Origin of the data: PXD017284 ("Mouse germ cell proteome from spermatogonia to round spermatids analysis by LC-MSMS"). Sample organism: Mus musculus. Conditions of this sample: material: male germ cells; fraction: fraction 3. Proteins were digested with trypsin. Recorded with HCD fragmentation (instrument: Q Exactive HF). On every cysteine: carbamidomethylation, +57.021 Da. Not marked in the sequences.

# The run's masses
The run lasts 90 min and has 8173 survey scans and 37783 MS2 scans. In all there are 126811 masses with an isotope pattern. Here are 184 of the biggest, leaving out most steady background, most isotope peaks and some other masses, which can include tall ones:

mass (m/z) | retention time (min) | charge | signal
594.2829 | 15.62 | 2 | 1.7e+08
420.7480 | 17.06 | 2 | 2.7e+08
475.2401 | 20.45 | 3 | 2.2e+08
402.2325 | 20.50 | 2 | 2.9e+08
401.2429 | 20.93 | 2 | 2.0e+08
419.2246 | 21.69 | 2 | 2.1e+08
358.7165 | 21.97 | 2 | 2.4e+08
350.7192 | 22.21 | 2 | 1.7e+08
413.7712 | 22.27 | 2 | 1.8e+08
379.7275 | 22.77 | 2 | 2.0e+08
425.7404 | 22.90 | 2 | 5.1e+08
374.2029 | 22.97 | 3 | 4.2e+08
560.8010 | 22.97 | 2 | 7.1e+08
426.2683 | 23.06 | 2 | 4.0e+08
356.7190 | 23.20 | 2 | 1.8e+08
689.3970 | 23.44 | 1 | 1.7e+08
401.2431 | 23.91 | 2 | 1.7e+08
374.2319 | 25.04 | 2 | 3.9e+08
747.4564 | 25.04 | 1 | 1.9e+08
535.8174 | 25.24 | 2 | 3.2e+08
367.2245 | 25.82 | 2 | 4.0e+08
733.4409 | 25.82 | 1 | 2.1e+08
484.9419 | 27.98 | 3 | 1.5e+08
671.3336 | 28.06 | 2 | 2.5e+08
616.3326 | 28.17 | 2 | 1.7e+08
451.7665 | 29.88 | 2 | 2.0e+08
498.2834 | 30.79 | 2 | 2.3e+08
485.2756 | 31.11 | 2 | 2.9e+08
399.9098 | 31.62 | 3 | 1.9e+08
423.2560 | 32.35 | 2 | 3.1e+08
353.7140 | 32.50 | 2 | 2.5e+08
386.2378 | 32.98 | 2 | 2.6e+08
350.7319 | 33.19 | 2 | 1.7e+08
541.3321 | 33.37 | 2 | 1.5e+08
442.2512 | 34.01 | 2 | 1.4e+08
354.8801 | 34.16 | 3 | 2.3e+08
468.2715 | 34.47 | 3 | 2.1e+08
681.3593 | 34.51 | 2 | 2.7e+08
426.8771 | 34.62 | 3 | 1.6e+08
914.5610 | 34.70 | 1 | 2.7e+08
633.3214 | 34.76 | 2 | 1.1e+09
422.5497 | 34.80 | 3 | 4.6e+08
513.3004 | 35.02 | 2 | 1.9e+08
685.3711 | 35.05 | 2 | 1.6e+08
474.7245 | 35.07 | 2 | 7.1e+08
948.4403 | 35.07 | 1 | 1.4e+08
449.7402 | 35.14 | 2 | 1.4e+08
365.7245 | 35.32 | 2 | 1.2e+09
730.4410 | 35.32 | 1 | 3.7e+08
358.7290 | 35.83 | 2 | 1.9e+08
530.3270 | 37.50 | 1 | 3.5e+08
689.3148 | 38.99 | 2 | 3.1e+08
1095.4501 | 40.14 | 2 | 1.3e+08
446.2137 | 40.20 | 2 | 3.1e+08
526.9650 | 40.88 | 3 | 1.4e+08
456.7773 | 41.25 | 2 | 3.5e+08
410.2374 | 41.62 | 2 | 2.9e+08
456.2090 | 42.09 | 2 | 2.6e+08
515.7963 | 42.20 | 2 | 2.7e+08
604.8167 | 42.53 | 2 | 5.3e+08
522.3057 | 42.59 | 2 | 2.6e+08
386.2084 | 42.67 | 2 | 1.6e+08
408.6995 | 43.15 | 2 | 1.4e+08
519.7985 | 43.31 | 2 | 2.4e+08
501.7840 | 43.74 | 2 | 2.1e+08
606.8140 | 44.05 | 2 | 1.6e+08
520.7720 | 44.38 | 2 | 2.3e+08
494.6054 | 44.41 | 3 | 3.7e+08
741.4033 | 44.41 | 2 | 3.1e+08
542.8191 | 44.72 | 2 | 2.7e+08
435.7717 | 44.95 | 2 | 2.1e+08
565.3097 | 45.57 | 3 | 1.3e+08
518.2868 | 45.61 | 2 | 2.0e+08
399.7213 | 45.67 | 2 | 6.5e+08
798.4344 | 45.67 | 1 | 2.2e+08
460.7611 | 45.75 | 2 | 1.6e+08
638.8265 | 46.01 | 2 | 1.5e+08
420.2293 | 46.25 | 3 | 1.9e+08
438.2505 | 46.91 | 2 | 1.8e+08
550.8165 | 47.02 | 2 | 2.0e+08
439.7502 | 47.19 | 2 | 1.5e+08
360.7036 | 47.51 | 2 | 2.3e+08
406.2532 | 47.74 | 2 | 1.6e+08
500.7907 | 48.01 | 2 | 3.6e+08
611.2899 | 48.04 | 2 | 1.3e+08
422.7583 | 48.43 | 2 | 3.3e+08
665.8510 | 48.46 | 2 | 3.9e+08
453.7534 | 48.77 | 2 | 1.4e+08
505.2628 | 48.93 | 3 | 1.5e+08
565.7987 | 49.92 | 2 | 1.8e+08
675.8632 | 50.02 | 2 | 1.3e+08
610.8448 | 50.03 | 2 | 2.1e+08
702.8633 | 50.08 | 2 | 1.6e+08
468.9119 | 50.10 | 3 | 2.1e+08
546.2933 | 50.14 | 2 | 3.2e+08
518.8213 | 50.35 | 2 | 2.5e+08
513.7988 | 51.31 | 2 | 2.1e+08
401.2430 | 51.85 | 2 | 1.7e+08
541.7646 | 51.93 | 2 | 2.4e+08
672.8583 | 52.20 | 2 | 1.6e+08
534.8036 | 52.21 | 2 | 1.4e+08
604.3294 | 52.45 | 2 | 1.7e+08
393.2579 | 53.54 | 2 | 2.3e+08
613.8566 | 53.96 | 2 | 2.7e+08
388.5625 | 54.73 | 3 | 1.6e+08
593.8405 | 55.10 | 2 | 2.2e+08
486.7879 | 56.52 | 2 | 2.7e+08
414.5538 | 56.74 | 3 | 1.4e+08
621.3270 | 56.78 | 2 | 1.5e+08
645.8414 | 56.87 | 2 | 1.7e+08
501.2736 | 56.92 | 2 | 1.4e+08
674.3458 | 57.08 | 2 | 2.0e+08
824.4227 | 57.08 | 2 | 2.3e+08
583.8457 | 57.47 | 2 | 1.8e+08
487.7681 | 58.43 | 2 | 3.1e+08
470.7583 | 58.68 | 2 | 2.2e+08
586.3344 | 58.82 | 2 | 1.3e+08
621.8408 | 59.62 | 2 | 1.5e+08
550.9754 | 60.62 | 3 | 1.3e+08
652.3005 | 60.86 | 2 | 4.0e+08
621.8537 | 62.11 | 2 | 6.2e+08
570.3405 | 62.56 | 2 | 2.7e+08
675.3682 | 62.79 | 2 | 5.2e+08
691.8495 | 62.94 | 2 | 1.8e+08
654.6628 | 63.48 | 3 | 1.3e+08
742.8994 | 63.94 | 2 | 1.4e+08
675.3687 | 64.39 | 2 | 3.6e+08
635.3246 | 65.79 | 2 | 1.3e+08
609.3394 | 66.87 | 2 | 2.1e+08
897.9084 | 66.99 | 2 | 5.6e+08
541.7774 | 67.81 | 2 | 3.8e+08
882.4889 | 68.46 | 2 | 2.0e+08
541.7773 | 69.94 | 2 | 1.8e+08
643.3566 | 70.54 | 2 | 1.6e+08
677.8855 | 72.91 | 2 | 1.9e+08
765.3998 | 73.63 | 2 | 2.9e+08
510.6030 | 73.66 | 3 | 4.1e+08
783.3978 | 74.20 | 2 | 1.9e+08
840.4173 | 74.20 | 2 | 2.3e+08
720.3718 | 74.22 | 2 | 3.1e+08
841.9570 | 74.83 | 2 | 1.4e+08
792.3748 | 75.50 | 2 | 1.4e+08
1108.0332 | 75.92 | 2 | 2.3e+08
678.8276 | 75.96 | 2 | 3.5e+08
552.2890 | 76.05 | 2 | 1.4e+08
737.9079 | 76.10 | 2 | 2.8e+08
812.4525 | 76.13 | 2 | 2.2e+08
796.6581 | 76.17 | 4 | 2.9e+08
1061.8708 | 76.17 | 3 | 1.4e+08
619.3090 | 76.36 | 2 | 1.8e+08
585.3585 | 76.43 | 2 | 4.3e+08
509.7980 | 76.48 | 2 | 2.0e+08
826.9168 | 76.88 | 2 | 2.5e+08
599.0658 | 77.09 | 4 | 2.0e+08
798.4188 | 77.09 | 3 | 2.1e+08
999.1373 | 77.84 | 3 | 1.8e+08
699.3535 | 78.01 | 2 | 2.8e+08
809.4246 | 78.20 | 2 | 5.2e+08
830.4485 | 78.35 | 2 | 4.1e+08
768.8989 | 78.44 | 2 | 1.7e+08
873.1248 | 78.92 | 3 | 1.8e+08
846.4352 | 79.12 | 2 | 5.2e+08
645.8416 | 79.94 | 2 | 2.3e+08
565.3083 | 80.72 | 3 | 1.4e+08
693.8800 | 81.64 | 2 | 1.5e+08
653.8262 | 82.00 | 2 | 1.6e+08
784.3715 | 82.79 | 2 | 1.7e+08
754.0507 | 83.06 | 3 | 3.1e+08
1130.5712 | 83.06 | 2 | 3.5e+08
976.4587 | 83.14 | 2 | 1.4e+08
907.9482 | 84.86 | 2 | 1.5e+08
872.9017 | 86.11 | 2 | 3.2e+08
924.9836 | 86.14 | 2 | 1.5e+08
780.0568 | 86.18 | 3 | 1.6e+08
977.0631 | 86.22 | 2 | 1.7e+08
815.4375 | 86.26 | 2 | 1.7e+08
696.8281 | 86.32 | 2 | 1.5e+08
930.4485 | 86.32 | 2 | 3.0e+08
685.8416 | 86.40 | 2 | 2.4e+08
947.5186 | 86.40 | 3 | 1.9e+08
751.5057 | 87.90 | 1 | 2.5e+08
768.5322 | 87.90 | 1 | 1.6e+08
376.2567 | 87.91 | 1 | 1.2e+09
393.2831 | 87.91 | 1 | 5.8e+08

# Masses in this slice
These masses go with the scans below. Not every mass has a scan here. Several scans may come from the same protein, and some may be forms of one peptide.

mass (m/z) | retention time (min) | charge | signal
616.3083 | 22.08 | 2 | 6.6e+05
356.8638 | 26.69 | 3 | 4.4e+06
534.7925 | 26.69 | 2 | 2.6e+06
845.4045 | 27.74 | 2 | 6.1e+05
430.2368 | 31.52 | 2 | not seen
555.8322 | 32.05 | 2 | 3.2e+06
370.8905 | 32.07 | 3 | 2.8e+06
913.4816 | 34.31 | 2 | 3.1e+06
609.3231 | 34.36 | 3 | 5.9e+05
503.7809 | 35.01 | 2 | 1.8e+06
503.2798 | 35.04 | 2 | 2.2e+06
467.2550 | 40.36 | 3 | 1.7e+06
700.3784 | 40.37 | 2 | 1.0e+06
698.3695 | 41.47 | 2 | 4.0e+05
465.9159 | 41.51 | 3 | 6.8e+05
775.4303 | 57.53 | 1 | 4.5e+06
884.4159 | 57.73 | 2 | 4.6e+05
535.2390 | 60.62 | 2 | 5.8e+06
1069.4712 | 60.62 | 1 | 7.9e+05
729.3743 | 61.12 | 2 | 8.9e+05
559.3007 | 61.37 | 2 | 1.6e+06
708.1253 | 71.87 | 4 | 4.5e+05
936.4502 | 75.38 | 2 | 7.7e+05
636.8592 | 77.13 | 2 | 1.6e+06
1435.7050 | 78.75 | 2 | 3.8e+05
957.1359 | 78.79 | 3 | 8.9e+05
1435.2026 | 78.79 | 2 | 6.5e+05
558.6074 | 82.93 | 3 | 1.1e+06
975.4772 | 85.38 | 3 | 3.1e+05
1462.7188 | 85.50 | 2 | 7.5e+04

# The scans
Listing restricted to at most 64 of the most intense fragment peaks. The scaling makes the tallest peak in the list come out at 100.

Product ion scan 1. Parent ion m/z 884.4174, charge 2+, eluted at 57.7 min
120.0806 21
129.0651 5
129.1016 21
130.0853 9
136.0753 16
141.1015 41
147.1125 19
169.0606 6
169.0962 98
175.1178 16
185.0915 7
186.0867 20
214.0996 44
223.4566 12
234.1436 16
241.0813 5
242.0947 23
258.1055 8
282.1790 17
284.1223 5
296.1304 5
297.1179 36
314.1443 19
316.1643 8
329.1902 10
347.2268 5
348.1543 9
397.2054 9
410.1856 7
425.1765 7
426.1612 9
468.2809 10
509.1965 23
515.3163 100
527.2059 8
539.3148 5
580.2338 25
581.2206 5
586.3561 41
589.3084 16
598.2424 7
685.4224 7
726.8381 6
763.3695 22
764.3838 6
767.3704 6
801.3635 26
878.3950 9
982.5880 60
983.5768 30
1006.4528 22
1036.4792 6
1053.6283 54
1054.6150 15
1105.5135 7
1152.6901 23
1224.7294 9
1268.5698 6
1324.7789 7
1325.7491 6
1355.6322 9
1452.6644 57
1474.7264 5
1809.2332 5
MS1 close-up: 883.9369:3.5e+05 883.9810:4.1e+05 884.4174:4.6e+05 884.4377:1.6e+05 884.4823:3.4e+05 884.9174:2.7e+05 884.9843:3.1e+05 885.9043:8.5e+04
Fragment assignments: y1 +R 175.1178, y3 +PG 329.1902, y5 +PY 589.3084, y7 +SS 763.3695, y8 +D 878.3950, y9 +Q 1006.4528, y10 +V 1105.5135, y11 +Y 1268.5698, y13 +PS 1452.6644, y13 2+ 726.8381, b2 +PA 169.0962, b3 +F 316.1643, a2 141.1015, PSY internal 348.1543, F immonium 120.0806, Y immonium 136.0753
Candidate: PAFPSYVQDSSPYPGR
P(correct): 0.99

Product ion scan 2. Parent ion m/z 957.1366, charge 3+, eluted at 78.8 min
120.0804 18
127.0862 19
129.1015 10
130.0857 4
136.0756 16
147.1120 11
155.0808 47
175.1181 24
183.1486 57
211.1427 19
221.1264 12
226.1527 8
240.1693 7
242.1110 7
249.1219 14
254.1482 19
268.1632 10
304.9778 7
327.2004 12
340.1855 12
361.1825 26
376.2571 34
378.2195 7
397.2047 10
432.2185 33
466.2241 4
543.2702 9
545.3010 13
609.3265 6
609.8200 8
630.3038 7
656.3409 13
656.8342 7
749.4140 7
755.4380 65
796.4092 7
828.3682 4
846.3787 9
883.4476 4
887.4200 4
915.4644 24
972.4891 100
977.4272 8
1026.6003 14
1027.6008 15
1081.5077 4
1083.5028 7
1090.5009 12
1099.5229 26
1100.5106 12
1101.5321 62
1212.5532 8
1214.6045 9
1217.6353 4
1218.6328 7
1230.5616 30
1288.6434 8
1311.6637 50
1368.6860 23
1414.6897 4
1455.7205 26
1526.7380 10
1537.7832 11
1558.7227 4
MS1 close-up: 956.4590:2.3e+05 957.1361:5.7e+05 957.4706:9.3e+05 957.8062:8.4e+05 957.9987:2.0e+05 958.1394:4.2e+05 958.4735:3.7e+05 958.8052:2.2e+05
Fragment assignments: y1 +R 175.1181, y3 +GE 361.1825, y4 +A 432.2185, y5 +L 545.3010, y7 +PL 755.4380, y7 2+ 378.2195, y8 +C 915.4644, y9 +G 972.4891, y10 +E 1101.5321, y11 +I 1214.6045, y12 +P 1311.6637, y12 2+ 656.3409, y13 +G 1368.6860, y14 +S 1455.7205, b2 +GP 155.0808, b3 +V 254.1482, b9 796.4092, b10 +S 883.4476, b12 +SE 1099.5229, b13 +M 1230.5616, b15 +LA 1414.6897, b17 +SG 1558.7227, b12-H2O 1081.5077, b13-H2O 1212.5532, a2 127.0862, a3 226.1527, PI-CO internal 183.1486, PI internal 211.1427, SGP internal 242.1110, GPI internal 268.1632, PIE internal 340.1855, GPIE internal 397.2047
Candidate: GPVPSTSGLSSEMLASGPIEGCPLLAGER
P(correct): 0.99

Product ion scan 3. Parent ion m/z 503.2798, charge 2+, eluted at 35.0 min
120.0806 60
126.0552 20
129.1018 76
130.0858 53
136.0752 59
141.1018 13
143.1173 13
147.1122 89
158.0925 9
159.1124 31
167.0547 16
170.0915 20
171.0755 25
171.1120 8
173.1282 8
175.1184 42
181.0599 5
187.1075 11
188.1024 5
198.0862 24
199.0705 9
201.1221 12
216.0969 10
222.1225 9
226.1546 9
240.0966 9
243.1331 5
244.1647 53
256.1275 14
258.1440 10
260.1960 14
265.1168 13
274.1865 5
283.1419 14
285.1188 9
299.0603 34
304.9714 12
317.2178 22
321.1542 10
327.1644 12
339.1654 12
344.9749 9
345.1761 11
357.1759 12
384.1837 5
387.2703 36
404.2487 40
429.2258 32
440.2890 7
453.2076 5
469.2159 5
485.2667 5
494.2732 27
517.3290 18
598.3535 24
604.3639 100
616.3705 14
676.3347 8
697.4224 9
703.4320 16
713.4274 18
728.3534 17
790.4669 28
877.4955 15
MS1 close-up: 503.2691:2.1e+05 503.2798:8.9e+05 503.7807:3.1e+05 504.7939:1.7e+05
Fragment assignments: y1 +K 147.1122, y2 +I 260.1960, y3 +G 317.2178, y4 +S 404.2487, y5 +L 517.3290, y6 +S 604.3639, y7 +V 703.4320, y8 +S 790.4669, y9 +S 877.4955, b2 +QS 216.0969, y1-H2O 129.1018, y1-NH3 130.0858, b2-H2O 198.0862, b2-NH3 199.0705, b3-H2O 285.1188, b4-H2O 384.1837, b8-H2O 728.3534, a2 188.1024, parent-H2O 2+ 494.2732, LSG internal 258.1440, SLSG internal 345.1761
Candidate: QSSVSLSGIK
P(correct): 0.99

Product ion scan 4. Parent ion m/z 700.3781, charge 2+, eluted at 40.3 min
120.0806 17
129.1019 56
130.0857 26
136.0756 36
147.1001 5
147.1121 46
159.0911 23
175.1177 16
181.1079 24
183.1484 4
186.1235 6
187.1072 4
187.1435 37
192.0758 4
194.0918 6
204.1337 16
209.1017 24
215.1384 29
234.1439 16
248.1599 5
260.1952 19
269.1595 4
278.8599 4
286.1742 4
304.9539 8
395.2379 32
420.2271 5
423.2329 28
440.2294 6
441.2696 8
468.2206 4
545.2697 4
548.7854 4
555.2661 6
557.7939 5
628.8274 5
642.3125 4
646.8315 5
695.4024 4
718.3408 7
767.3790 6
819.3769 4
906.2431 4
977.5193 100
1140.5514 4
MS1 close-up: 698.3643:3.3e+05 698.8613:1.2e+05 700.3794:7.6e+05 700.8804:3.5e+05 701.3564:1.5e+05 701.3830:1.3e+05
Fragment assignments: y1 +K 147.1121, y2 +L 260.1952, y8 977.5193, y9 2+ +H 557.7939, b2 +TL 215.1384, b3 +A 286.1742, b4 +H 423.2329, b10 1140.5514, y1-H2O 129.1019, y1-NH3 130.0857, y9-H2O 2+ 548.7854, a2 187.1435, a4 395.2379, AH-CO internal 181.1079, AH internal 209.1017, PISQEY internal 718.3408, Y immonium 136.0756
Candidate: TLAHPISQEYLK
P(correct): 0.99

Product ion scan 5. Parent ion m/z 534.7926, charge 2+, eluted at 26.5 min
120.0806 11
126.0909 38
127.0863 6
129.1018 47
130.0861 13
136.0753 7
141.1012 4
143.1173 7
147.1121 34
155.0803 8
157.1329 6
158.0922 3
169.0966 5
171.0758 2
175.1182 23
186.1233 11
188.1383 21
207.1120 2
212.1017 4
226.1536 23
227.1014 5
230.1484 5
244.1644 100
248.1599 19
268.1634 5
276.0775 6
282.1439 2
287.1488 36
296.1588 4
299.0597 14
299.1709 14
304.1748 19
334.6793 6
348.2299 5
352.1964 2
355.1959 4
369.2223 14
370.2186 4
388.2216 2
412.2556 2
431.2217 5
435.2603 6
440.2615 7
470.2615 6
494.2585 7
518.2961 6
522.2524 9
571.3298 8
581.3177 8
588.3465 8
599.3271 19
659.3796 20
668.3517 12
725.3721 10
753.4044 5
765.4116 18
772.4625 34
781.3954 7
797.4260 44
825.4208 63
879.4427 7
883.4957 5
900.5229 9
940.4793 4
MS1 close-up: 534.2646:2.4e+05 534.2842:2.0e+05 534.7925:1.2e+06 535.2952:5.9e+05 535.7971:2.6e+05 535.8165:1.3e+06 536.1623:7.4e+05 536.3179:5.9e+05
Fragment assignments: y1 +K 147.1121, y2 +P 244.1644, y4 +PE 470.2615, y6 +PT 668.3517, y6 2+ 334.6793, y7 +P 765.4116, b2 +FR 304.1748, b5 +PPT 599.3271, b7 +PE 825.4208, y1-H2O 129.1018, y1-NH3 130.0861, y2-H2O 226.1536, y3-H2O 355.1959, b2-NH3 287.1488, b5-H2O 581.3177, a5 571.3298, a7 797.4260, PE internal 227.1014, PPT internal 296.1588, PPTPE internal 522.2524, F immonium 120.0806
Candidate: FRPPTPEPK
P(correct): 0.99

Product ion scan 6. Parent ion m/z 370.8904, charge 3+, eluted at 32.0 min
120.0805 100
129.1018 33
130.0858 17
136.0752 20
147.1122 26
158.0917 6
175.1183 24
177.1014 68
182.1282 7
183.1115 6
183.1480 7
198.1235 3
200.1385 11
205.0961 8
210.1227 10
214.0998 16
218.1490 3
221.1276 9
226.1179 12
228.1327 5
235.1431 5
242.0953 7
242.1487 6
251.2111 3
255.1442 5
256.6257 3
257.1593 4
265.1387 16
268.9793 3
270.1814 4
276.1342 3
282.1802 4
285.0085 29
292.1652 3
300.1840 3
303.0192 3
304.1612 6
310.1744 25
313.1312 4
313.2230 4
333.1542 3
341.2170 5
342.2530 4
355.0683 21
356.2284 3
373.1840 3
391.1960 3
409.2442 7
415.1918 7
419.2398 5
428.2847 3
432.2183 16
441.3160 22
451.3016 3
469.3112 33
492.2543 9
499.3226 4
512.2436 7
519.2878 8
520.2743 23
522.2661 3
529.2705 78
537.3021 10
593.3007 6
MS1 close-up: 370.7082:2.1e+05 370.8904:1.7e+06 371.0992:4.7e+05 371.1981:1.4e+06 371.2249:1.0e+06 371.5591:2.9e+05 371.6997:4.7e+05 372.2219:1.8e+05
Fragment assignments: y1 +R 175.1183, y2 +E 304.1612, y3 +Q 432.2183, y4 +P 529.2705, y4 2+ 265.1387, b2 +KA 200.1385, b3 +G 257.1593, b5 +LV 469.3112, y1-NH3 158.0917, y3-NH3 415.1918, y4-NH3 512.2436, y4-NH3 2+ 256.6257, y7-NH3 2+ 419.2398, b2-H2O 182.1282, b2-NH3 183.1115, b3-H2O 2+ 120.0805, b5-H2O 451.3016, a5 441.3160, PQ-CO internal 198.1235, PQ internal 226.1179, AGL internal 242.1487, GLV internal 270.1814, AGLV internal 341.2170
Candidate: KAGLVIPQER
P(correct): 0.99

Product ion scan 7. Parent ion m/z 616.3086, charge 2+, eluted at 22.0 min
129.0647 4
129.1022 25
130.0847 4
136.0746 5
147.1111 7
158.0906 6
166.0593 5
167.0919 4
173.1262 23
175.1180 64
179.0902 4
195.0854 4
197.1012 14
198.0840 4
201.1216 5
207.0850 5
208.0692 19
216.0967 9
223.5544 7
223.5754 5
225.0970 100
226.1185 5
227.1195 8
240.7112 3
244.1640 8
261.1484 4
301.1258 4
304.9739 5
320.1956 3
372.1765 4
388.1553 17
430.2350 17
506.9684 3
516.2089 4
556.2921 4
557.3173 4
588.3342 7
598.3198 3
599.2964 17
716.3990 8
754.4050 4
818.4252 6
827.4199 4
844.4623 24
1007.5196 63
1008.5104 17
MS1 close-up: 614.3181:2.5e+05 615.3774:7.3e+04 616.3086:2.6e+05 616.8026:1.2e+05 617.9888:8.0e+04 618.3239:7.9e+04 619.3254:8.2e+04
Fragment assignments: y1 +R 175.1180, y6 716.3990, y7 +Q 844.4623, y8 +Y 1007.5196, b2 +SH 225.0970, b3 +Y 388.1553, y1-NH3 158.0906, b2-H2O 207.0850, a2 197.1012, SL-CO internal 173.1262, QS-H2O internal 198.0840, SL internal 201.1216, QS internal 216.0967, HY internal 301.1258, Y immonium 136.0746
Candidate: SHYQQSLNVR
P(correct): 0.90

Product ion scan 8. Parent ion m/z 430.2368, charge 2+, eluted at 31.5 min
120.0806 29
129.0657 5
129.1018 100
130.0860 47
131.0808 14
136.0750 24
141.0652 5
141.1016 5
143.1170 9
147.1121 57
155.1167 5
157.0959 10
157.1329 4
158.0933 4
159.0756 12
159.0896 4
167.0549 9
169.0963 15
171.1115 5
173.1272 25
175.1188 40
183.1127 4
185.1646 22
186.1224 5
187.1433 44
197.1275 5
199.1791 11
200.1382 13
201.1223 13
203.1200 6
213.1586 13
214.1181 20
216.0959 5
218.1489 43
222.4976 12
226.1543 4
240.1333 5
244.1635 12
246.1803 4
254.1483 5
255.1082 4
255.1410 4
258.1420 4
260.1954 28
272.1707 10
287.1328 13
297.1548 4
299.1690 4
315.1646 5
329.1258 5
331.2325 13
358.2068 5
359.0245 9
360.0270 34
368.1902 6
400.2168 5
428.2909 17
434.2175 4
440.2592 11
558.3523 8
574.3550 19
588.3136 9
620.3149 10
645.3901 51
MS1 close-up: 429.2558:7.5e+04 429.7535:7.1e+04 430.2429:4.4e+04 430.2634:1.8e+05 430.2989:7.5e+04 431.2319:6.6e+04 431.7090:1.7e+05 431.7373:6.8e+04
Fragment assignments: y1 +K 147.1121, y2 +L 260.1954, y3 +A 331.2325, y5 +CP 588.3136, b2 +GT 159.0756, y1-H2O 129.1018, y1-NH3 130.0860, b2-H2O 141.0652, b3-H2O 254.1483, a2 131.0808, a3 244.1635, CPA internal 329.1258
Candidate: GTLCPALK
P(correct): 0.99

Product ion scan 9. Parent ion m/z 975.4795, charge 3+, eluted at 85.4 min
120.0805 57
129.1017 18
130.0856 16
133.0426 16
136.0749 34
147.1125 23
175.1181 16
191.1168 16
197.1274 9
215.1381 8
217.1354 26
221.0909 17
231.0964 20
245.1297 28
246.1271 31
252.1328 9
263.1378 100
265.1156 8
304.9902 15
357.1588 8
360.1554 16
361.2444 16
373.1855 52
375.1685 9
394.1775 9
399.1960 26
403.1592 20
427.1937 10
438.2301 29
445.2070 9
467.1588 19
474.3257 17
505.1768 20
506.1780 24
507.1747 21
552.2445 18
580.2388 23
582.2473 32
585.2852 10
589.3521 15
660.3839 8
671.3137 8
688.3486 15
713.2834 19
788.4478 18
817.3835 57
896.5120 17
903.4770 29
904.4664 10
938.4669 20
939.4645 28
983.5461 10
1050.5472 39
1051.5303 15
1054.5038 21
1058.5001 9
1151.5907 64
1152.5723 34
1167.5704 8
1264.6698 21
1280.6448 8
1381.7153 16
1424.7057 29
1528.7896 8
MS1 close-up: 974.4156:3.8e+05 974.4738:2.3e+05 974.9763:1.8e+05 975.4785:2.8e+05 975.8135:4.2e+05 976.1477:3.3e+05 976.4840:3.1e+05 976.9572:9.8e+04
Fragment assignments: y1 +K 147.1125, y3 +TI 361.2444, y4 +L 474.3257, y5 +D 589.3521, y6 +A 660.3839, y7 +Q 788.4478, y8 +D 903.4770, y9 +F 1050.5472, y10 +T 1151.5907, y11 +I 1264.6698, y12 +C 1424.7057, b4 445.2070, b7 +PFQ 817.3835, b10 +PGS 1058.5001, y1-H2O 129.1017, y1-NH3 130.0856, b4-H2O 427.1937, b6-H2O 671.3137, CIT-H2O internal 357.1588, PFQ internal 373.1855, CIT internal 375.1685, PGSITE internal 585.2852, F immonium 120.0805, C(cam) immonium 133.0426
Candidate: EPAFPFQPGSITEVCITFDQADLTIK
P(correct): 0.99

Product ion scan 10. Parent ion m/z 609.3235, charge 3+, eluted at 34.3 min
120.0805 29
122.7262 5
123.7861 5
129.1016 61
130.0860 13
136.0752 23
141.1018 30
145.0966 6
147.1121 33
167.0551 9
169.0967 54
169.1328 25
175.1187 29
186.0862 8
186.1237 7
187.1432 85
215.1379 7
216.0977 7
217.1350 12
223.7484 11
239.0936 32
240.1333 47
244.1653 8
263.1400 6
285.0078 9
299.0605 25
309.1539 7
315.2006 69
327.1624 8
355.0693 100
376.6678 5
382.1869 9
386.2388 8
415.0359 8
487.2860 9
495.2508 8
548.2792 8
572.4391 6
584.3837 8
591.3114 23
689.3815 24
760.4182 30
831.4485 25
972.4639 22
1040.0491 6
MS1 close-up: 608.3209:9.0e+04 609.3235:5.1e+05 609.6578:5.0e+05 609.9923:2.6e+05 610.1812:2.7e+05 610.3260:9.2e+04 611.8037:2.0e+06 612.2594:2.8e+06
Fragment assignments: y1 +K 147.1121, y3 +PA 315.2006, y4 +A 386.2388, y5 +T 487.2860, y7 +TT 689.3815, y8 +A 760.4182, y9 +A 831.4485, b2 +TL 215.1379, y1-H2O 129.1016, y1-NH3 130.0860, a2 187.1432, PAA internal 240.1333, APAS internal 327.1624, PAAPAS internal 495.2508
Candidate: TLPAAPASANTAATTTAPAK
P(correct): 0.90

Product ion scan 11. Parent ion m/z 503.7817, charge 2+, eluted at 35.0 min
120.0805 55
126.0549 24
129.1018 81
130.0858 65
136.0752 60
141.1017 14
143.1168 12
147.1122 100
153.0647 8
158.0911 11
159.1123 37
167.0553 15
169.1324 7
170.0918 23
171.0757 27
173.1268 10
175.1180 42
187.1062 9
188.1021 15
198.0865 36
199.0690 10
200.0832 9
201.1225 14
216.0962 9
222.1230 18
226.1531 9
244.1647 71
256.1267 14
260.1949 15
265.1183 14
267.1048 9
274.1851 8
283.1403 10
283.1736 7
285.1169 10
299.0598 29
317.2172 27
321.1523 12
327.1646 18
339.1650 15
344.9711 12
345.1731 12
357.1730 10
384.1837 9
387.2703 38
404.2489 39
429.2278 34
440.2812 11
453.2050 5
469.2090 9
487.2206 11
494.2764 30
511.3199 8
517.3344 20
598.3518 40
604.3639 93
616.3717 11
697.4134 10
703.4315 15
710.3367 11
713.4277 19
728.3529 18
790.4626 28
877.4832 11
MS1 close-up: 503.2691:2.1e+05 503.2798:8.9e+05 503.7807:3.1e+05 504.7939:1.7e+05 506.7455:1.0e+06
Fragment assignments: y1 +K 147.1122, y2 +I 260.1949, y3 +G 317.2172, y4 +S 404.2489, y5 +L 517.3344, y6 +S 604.3639, y7 +V 703.4315, y8 +S 790.4626, b2 +QS 216.0962, y1-H2O 129.1018, y1-NH3 130.0858, b2-H2O 198.0865, b2-NH3 199.0690, b3-H2O 285.1169, b4-H2O 384.1837, b8-H2O 728.3529, a2 188.1021, parent-H2O 2+ 494.2764, SLSG internal 345.1731
Candidate: QSSVSLSGIK via the M+1 peak
P(correct): 0.99

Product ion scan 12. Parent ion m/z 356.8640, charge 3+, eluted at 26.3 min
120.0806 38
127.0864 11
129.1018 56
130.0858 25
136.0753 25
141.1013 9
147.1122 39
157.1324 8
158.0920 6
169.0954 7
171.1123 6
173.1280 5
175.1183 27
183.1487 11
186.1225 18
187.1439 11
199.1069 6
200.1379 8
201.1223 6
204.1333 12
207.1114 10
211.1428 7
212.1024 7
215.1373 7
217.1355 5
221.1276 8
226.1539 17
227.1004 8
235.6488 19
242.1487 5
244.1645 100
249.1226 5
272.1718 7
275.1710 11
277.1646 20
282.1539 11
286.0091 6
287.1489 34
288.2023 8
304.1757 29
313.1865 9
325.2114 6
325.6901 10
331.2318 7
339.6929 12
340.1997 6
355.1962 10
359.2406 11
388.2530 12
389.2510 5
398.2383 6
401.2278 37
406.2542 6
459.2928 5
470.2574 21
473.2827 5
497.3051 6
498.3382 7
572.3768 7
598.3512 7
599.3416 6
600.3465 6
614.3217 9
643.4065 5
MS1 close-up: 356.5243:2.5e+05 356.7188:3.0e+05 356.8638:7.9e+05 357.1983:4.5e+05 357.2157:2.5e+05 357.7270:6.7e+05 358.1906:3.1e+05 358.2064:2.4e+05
Same neutral mass as scan 5, at another charge and at about the same time. Shared peaks include that scan's b2, y1, y2 and y4.
Fragment assignments: y1 +K 147.1122, y2 +P 244.1645, y4 +PE 470.2574, b2 +FR 304.1757, b3 +P 401.2278, y1-H2O 129.1018, y1-NH3 130.0858, y2-H2O 226.1539, y3-H2O 355.1962, b2-NH3 287.1489, PT-CO internal 171.1123, PT internal 199.1069, PE internal 227.1004, F immonium 120.0806
Candidate: FRPPTPEPK
P(correct): 0.99

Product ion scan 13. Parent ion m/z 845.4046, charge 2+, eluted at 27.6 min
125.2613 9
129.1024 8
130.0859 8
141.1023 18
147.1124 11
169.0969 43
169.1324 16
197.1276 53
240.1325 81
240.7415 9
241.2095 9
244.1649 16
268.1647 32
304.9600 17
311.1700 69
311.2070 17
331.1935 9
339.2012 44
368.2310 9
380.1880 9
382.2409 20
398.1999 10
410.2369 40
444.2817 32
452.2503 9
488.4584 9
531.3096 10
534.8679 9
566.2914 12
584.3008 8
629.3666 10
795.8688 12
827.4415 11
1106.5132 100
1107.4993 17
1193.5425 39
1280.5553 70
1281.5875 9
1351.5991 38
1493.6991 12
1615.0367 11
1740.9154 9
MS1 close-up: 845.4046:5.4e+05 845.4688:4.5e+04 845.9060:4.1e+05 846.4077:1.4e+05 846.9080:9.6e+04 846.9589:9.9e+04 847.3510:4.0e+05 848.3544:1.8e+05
Fragment assignments: y1 +K 147.1124, y4 +PSL 444.2817, y5 +S 531.3096, y11 1106.5132, y12 +S 1193.5425, y13 +S 1280.5553, y14 +A 1351.5991, y16 +AA 1493.6991, y17 2+ +P 795.8688, b2 +VP 197.1276, b3 +A 268.1647, b4 +A 339.2012, b5 +A 410.2369, b7 +SS 584.3008, y1-H2O 129.1024, y1-NH3 130.0859, b7-H2O 566.2914, a2 169.1324, a4 311.2070, a5 382.2409, PA-CO internal 141.1023, PA internal 169.0969, PAA internal 240.1325, PAAA internal 311.1700, PAAAS internal 398.1999
Candidate: VPAAASSPSCSGSSPSLK
P(correct): 0.99

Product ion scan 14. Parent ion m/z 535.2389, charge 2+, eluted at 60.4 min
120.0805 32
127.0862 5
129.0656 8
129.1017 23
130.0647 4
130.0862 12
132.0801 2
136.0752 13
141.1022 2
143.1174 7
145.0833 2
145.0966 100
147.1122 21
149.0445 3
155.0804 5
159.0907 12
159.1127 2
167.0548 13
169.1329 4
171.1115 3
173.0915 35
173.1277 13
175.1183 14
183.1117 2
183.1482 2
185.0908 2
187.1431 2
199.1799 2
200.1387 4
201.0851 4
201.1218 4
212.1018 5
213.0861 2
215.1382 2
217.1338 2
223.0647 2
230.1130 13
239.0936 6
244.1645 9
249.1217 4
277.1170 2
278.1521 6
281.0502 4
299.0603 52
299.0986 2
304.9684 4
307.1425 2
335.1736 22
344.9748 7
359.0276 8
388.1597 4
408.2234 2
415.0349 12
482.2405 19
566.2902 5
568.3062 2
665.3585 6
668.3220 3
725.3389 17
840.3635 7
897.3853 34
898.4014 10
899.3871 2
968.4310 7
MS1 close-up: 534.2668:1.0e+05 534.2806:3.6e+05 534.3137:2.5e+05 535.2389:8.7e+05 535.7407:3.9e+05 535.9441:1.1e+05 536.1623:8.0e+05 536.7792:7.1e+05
Fragment assignments: y1 +K 147.1122, y2 +M 278.1521, y3 +G 335.1736, y4 +F 482.2405, y5 +W 668.3220, y6 +G 725.3389, y7 +N[Deamidated] 840.3635, y8 +G 897.3853, y9 +A 968.4310, b2 +TA 173.0915, b3 +G 230.1130, y1-H2O 129.1017, y1-NH3 130.0862, b2-H2O 155.0804, b3-H2O 212.1018, a2 145.0966, AG internal 129.0656, F immonium 120.0805, W immonium 159.0907
Candidate: TAGN[Deamidated]GWFGMK
P(correct): 0.99

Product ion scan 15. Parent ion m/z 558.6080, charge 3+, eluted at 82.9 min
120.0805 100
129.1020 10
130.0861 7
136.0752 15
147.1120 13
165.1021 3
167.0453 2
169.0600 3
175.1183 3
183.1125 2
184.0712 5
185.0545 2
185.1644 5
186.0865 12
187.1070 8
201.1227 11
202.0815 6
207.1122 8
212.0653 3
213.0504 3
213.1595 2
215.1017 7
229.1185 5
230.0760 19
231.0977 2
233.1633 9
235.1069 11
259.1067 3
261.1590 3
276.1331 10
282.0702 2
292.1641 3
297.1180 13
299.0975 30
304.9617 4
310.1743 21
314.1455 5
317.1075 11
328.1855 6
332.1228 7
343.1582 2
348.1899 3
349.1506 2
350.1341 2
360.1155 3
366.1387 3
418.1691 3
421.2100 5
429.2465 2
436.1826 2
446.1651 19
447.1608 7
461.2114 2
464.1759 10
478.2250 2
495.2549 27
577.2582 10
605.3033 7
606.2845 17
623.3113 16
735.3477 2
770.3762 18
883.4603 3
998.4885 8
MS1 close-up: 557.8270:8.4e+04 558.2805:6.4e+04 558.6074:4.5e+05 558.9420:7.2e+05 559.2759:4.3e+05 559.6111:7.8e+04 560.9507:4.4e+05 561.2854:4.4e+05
Fragment assignments: y1 +K 147.1120, y2 +Y 310.1743, y4 +GQ 495.2549, y5 +Q 623.3113, y6 +F 770.3762, y7 +L 883.4603, y8 +D 998.4885, b2 +ND 230.0760, b3 +S 317.1075, b4 +F 464.1759, b5 +I 577.2582, y1-H2O 129.1020, y1-NH3 130.0861, y2-H2O 292.1641, y3-NH3 421.2100, y4-NH3 478.2250, y5-NH3 606.2845, b2-H2O 212.0653, b2-NH3 213.0504, b3-H2O 299.0975, b4-H2O 446.1651, a2 202.0815, a4 436.1826, IV-CO internal 185.1644, QG internal 186.0865, VD-CO internal 187.1070, DL-CO internal 201.1227, SF-CO internal 207.1122, IV internal 213.1595, VD internal 215.1017, DL internal 229.1185, FI-CO internal 233.1633, SF internal 235.1069, FI internal 261.1590, FQ internal 276.1331, QGQ internal 314.1455, IVD internal 328.1855, DSF-H2O internal 332.1228, SFI internal 348.1899, GQY internal 349.1506, DSF internal 350.1341, FQGQ internal 461.2114, F immonium 120.0805, Y immonium 136.0752
Candidate: NDSFIVDLFQGQYK
P(correct): 0.99

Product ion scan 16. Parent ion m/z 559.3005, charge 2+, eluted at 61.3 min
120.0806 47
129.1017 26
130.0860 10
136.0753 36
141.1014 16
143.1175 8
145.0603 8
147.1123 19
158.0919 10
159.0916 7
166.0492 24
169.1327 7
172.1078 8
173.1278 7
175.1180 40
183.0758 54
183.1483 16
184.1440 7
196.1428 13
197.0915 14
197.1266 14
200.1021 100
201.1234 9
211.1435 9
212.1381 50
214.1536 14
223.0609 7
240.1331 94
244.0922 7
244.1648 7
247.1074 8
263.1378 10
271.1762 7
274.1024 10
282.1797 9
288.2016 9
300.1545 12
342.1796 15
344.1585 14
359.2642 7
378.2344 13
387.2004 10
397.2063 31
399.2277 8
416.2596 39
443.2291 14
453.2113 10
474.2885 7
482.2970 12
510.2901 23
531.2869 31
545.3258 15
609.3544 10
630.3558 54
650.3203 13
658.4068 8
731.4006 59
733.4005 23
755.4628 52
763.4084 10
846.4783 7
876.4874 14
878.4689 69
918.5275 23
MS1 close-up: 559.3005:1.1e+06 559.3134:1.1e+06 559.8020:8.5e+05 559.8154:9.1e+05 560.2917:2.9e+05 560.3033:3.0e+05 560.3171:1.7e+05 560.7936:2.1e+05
Fragment assignments: no assignments
Candidate: unidentified

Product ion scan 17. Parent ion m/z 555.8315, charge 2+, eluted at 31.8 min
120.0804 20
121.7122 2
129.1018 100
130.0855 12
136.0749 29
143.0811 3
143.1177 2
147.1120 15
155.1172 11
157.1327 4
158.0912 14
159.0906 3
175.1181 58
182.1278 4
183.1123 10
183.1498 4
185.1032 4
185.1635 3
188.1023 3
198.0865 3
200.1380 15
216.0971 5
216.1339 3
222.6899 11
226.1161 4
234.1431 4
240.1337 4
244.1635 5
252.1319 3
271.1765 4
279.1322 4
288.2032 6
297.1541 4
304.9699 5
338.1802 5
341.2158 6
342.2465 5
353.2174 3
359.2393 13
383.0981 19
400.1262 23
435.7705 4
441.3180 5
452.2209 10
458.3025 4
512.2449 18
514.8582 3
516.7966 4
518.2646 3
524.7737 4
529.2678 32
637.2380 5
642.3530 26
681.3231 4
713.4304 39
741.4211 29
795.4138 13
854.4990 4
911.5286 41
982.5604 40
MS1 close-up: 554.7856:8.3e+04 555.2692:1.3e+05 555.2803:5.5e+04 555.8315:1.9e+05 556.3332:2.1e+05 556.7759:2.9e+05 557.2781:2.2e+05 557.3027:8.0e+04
The same neutral mass as scan 6, in a different charge state and at about the same time. Shared peaks include scan 6's b2, y1 and y4.
Fragment assignments: y1 +R 175.1181, y4 +PQE 529.2678, y5 +I 642.3530, y6 +V 741.4211, y7 +L 854.4990, y8 +G 911.5286, y9 +A 982.5604, b2 +KA 200.1380, y1-NH3 158.0912, y4-NH3 512.2449, b2-H2O 182.1278, b2-NH3 183.1123, b3-NH3 240.1337, b4-NH3 353.2174, PQ internal 226.1161, AGLV internal 341.2158
Candidate: KAGLVIPQER
P(correct): 0.99

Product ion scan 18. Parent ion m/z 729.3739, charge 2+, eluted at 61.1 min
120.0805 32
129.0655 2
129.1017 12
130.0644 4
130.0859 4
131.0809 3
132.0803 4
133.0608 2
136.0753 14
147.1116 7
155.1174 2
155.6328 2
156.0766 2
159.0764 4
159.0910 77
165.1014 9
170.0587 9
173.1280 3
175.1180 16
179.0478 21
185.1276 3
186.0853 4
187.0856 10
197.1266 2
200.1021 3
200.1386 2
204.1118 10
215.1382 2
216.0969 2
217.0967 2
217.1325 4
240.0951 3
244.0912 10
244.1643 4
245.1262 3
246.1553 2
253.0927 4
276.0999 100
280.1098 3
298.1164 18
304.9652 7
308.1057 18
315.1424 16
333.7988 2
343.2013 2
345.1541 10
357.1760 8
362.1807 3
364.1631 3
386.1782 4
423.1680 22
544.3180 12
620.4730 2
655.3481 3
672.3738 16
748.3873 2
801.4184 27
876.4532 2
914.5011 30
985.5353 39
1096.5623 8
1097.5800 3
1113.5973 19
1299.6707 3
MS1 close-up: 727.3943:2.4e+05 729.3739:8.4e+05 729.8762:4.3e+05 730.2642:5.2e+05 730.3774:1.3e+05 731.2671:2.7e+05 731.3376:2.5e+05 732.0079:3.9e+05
Fragment assignments: y1 +R 175.1180, y2 +A 246.1553, y5 +GQL 544.3180, y6 +Q 672.3738, y7 +E 801.4184, y8 +L 914.5011, y9 +A 985.5353, y10 +Q 1113.5973, y11 +W 1299.6707, b2 +SA 159.0764, b3 +W 345.1541, y6-NH3 655.3481, y10-NH3 1096.5623, a2 131.0809, AWQ internal 386.1782, W immonium 159.0910
Candidate: SAWQALEQGQLAR
P(correct): 0.99

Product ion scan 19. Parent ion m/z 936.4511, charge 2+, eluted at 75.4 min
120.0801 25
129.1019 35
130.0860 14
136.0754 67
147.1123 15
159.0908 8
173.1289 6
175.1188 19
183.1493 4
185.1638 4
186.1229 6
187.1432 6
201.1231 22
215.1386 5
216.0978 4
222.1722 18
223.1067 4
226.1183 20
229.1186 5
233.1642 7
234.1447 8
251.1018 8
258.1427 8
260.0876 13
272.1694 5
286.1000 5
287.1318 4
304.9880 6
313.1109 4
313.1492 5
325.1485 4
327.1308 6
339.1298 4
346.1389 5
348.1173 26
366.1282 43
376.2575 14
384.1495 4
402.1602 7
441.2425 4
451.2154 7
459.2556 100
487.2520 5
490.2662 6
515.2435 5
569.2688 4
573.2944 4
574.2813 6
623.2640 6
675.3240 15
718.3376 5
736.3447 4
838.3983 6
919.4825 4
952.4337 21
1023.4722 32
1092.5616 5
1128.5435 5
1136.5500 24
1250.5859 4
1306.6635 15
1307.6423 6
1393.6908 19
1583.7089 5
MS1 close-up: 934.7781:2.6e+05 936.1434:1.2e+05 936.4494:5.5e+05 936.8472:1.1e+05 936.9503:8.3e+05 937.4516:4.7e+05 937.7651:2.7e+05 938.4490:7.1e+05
Fragment assignments: y1 +K 147.1123, y2 +S 234.1447, y4 +PQ 459.2556, y5 +D 574.2813, y6 +T 675.3240, y7 +Y 838.3983, y8 +N 952.4337, y9 +A 1023.4722, y10 +L 1136.5500, y12 +GL 1306.6635, y13 +S 1393.6908, b2 +YS 251.1018, b3 +D 366.1282, b6 +ISG 623.2640, b7 +L 736.3447, y1-H2O 129.1019, y1-NH3 130.0860, y4-H2O 441.2425, b3-H2O 348.1173, b7-H2O 718.3376, a2 223.1067, IS-CO internal 173.1289, IS internal 201.1231, QS internal 216.0978, PQ internal 226.1183, DI internal 229.1186, ISG internal 258.1427, PQS internal 313.1492, Y immonium 136.0754
Candidate: YSDISGLLANYTDPQSK
P(correct): 0.99

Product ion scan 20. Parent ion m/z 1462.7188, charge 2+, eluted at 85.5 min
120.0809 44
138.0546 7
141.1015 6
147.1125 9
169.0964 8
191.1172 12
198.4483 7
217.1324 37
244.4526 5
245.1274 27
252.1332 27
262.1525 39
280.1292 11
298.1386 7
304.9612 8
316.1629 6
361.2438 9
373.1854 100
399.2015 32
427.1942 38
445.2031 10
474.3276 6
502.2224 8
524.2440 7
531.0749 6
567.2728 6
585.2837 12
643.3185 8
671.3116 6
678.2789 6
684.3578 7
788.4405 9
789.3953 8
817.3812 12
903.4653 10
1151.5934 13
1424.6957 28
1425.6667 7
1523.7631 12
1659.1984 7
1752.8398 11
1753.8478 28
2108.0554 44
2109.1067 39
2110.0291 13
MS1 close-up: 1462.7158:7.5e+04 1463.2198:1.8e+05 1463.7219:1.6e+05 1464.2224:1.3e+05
The same neutral mass as scan 9, in a different charge state and at about the same time. Shared peaks include scan 9's b7, y1, y3, y4, y7, y8, y10 and y12.
Fragment assignments: y1 +K 147.1125, y3 +TI 361.2438, y4 +L 474.3276, y7 +QAD 788.4405, y8 +D 903.4653, y10 +TF 1151.5934, y12 +CI 1424.6957, y13 +V 1523.7631, y15 +TE 1753.8478, y19 2108.0554, b3 +EPA 298.1386, b4 +F 445.2031, b7 +PFQ 817.3812, b3-H2O 280.1292, b4-H2O 427.1942, b5-H2O 524.2440, b6-H2O 671.3116, PAF internal 316.1629, PFQ internal 373.1854, PGSITE internal 585.2837, F immonium 120.0809
Candidate: EPAFPFQPGSITEVCITFDQADLTIK
P(correct): 0.90

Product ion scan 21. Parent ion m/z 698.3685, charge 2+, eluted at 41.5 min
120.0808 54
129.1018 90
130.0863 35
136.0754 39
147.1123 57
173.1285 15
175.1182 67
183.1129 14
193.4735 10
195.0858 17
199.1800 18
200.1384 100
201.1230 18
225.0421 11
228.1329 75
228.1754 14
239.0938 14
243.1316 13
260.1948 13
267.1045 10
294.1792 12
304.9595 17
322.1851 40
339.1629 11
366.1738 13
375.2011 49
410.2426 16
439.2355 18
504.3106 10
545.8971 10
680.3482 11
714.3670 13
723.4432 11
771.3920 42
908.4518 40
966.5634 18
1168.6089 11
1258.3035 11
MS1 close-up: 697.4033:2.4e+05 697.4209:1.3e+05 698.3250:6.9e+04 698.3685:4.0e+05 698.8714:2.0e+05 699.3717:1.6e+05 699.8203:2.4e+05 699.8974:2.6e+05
Fragment assignments: y1 +K 147.1123, y6 714.3670, y7 +G 771.3920, y8 +H 908.4518, y10 +FL 1168.6089, b2 +NI 228.1329, b3 +F 375.2011, y1-H2O 129.1018, y1-NH3 130.0863, a2 200.1384, HG internal 195.0858, F immonium 120.0808
Candidate: NIFLHGPDQQVK
P(correct): 0.99

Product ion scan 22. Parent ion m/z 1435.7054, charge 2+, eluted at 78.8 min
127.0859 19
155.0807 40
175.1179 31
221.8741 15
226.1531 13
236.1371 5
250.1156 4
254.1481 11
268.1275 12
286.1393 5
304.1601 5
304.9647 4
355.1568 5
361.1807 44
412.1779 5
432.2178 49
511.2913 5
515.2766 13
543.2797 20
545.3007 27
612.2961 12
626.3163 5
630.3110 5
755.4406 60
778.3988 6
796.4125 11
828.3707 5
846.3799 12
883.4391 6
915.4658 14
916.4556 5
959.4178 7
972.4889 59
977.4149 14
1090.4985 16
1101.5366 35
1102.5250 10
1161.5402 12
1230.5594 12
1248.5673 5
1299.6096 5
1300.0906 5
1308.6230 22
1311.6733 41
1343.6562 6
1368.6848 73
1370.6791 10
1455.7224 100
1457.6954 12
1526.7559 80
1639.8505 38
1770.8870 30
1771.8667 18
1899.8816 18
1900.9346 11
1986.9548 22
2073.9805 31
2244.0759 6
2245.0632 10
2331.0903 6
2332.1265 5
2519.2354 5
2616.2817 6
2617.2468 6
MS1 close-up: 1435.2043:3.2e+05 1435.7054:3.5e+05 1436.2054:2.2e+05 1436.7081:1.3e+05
Fragment assignments: y1 +R 175.1179, y2 +E 304.1601, y3 +G 361.1807, y4 +A 432.2178, y5 +L 545.3007, y7 +PL 755.4406, y8 +C 915.4658, y9 +G 972.4889, y10 +E 1101.5366, y12 +PI 1311.6733, y13 +G 1368.6848, y14 +S 1455.7224, y15 +A 1526.7559, y16 +L 1639.8505, y17 +M 1770.8870, y19 +SE 1986.9548, y20 +S 2073.9805, y22 +GL 2244.0759, y23 +S 2331.0903, y25 +ST 2519.2354, y26 +P 2616.2817, y26 2+ 1308.6230, b2 +GP 155.0807, b3 +V 254.1481, b7 626.3163, b9 +GL 796.4125, b10 +S 883.4391, b13 +SEM 1230.5594, b14 +L 1343.6562, y26-H2O 2+ 1299.6096, b3-H2O 236.1371, b9-H2O 778.3988, a2 127.0859, a3 226.1531, PST-H2O internal 268.1275, PST internal 286.1393, y22 13C 2245.0632
Candidate: GPVPSTSGLSSEMLASGPIEGCPLLAGER via the M+1 peak
P(correct): 0.99

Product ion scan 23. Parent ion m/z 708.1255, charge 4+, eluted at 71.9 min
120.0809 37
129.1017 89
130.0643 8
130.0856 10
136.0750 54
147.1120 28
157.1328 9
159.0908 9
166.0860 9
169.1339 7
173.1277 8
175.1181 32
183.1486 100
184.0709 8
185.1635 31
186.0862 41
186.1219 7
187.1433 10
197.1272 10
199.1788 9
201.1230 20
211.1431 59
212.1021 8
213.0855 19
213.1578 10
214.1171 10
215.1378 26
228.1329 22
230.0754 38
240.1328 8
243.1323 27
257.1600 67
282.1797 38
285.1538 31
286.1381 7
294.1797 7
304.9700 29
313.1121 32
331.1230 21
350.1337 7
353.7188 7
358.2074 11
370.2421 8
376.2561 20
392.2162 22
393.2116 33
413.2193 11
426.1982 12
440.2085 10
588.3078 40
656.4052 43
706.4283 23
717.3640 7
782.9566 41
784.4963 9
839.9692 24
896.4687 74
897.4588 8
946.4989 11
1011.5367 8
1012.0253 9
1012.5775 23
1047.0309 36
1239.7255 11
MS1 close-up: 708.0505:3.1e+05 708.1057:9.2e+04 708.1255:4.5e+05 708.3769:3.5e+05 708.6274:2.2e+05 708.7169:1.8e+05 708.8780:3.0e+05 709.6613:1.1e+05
Fragment assignments: y1 +K 147.1120, y5 588.3078, y6 +E 717.3640, y16 2+ 896.4687, y18 2+ +MV 1011.5367, y19 2+ +A 1047.0309, b3 +AGG 186.0862, b4 +V 285.1538, y1-H2O 129.1017, y1-NH3 130.0856, a4 257.1600, W immonium 159.0908
Candidate: AGGVLEPIAMVPPRPDLAAEKEPASWK
P(correct): 0.90

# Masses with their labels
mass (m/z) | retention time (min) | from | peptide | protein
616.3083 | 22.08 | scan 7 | SHYQQSLNVR | Qser1
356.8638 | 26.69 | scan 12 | FRPPTPEPK | Mrpl45
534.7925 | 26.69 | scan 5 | FRPPTPEPK | Mrpl45
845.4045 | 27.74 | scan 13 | VPAAASSPSCSGSSPSLK | Qser1
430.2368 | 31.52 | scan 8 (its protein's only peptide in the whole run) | GTLCPALK | Sgsm3 (rests on one peptide)
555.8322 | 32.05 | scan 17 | KAGLVIPQER | Mrpl45
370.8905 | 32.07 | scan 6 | KAGLVIPQER | Mrpl45
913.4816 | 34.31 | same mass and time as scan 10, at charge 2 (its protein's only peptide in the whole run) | TLPAAPASANTAATTTAPAK | Phactr4 (rests on one peptide)
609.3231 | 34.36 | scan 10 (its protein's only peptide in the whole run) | TLPAAPASANTAATTTAPAK | Phactr4 (rests on one peptide)
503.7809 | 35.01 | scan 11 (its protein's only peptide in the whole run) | QSSVSLSGIK via the M+1 peak | Ddx59 (rests on one peptide)
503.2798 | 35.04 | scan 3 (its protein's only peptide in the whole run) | QSSVSLSGIK | Ddx59 (rests on one peptide)
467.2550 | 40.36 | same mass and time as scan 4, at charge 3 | TLAHPISQEYLK | Cog1
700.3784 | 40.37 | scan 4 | TLAHPISQEYLK | Cog1
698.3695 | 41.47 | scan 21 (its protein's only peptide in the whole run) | NIFLHGPDQQVK | Eif2ak1 (rests on one peptide)
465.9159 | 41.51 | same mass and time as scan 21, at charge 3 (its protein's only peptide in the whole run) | NIFLHGPDQQVK | Eif2ak1 (rests on one peptide)
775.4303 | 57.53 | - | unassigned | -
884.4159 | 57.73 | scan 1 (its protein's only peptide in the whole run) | PAFPSYVQDSSPYPGR | Rai1 (rests on one peptide)
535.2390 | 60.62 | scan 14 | TAGN[Deamidated]GWFGMK | Dnttip2
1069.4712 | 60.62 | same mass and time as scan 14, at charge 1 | TAGN[Deamidated]GWFGMK | Dnttip2
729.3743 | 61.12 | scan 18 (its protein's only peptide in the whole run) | SAWQALEQGQLAR | Plekhg2 (rests on one peptide)
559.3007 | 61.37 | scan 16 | unassigned | -
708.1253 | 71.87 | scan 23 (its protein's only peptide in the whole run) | AGGVLEPIAMVPPRPDLAAEKEPASWK | Shcbp1 (rests on one peptide)
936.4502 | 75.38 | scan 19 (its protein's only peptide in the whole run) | YSDISGLLANYTDPQSK | Ino80c (rests on one peptide)
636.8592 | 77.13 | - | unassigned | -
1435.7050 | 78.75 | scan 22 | GPVPSTSGLSSEMLASGPIEGCPLLAGER via the M+1 peak | Usp19
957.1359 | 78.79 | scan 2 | GPVPSTSGLSSEMLASGPIEGCPLLAGER | Usp19
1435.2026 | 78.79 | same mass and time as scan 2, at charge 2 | GPVPSTSGLSSEMLASGPIEGCPLLAGER | Usp19
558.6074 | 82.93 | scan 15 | NDSFIVDLFQGQYK | Usp19
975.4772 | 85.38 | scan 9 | EPAFPFQPGSITEVCITFDQADLTIK | Lgals1
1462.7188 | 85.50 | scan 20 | EPAFPFQPGSITEVCITFDQADLTIK | Lgals1

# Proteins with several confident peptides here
- Scans 2, 15 and 22: 2 peptides of Ubiquitin carboxyl-terminal hydrolase 19 (Usp19, Q3UJD6). These scans cover residues 680-693 and 978-1006 of its 1360 residues.
- Scans 5, 6, 12 and 17: 2 peptides of Large ribosomal subunit protein mL45 (Mrpl45, Q9D0Q7). These scans cover residues 41-49 and 62-71 of its 306 residues.
- Scans 7 and 13: 2 peptides of Glutamine and serine-rich protein 1 (Qser1, A0A338P6K9). These scans cover residues 35-52 and 942-951 of its 1788 residues.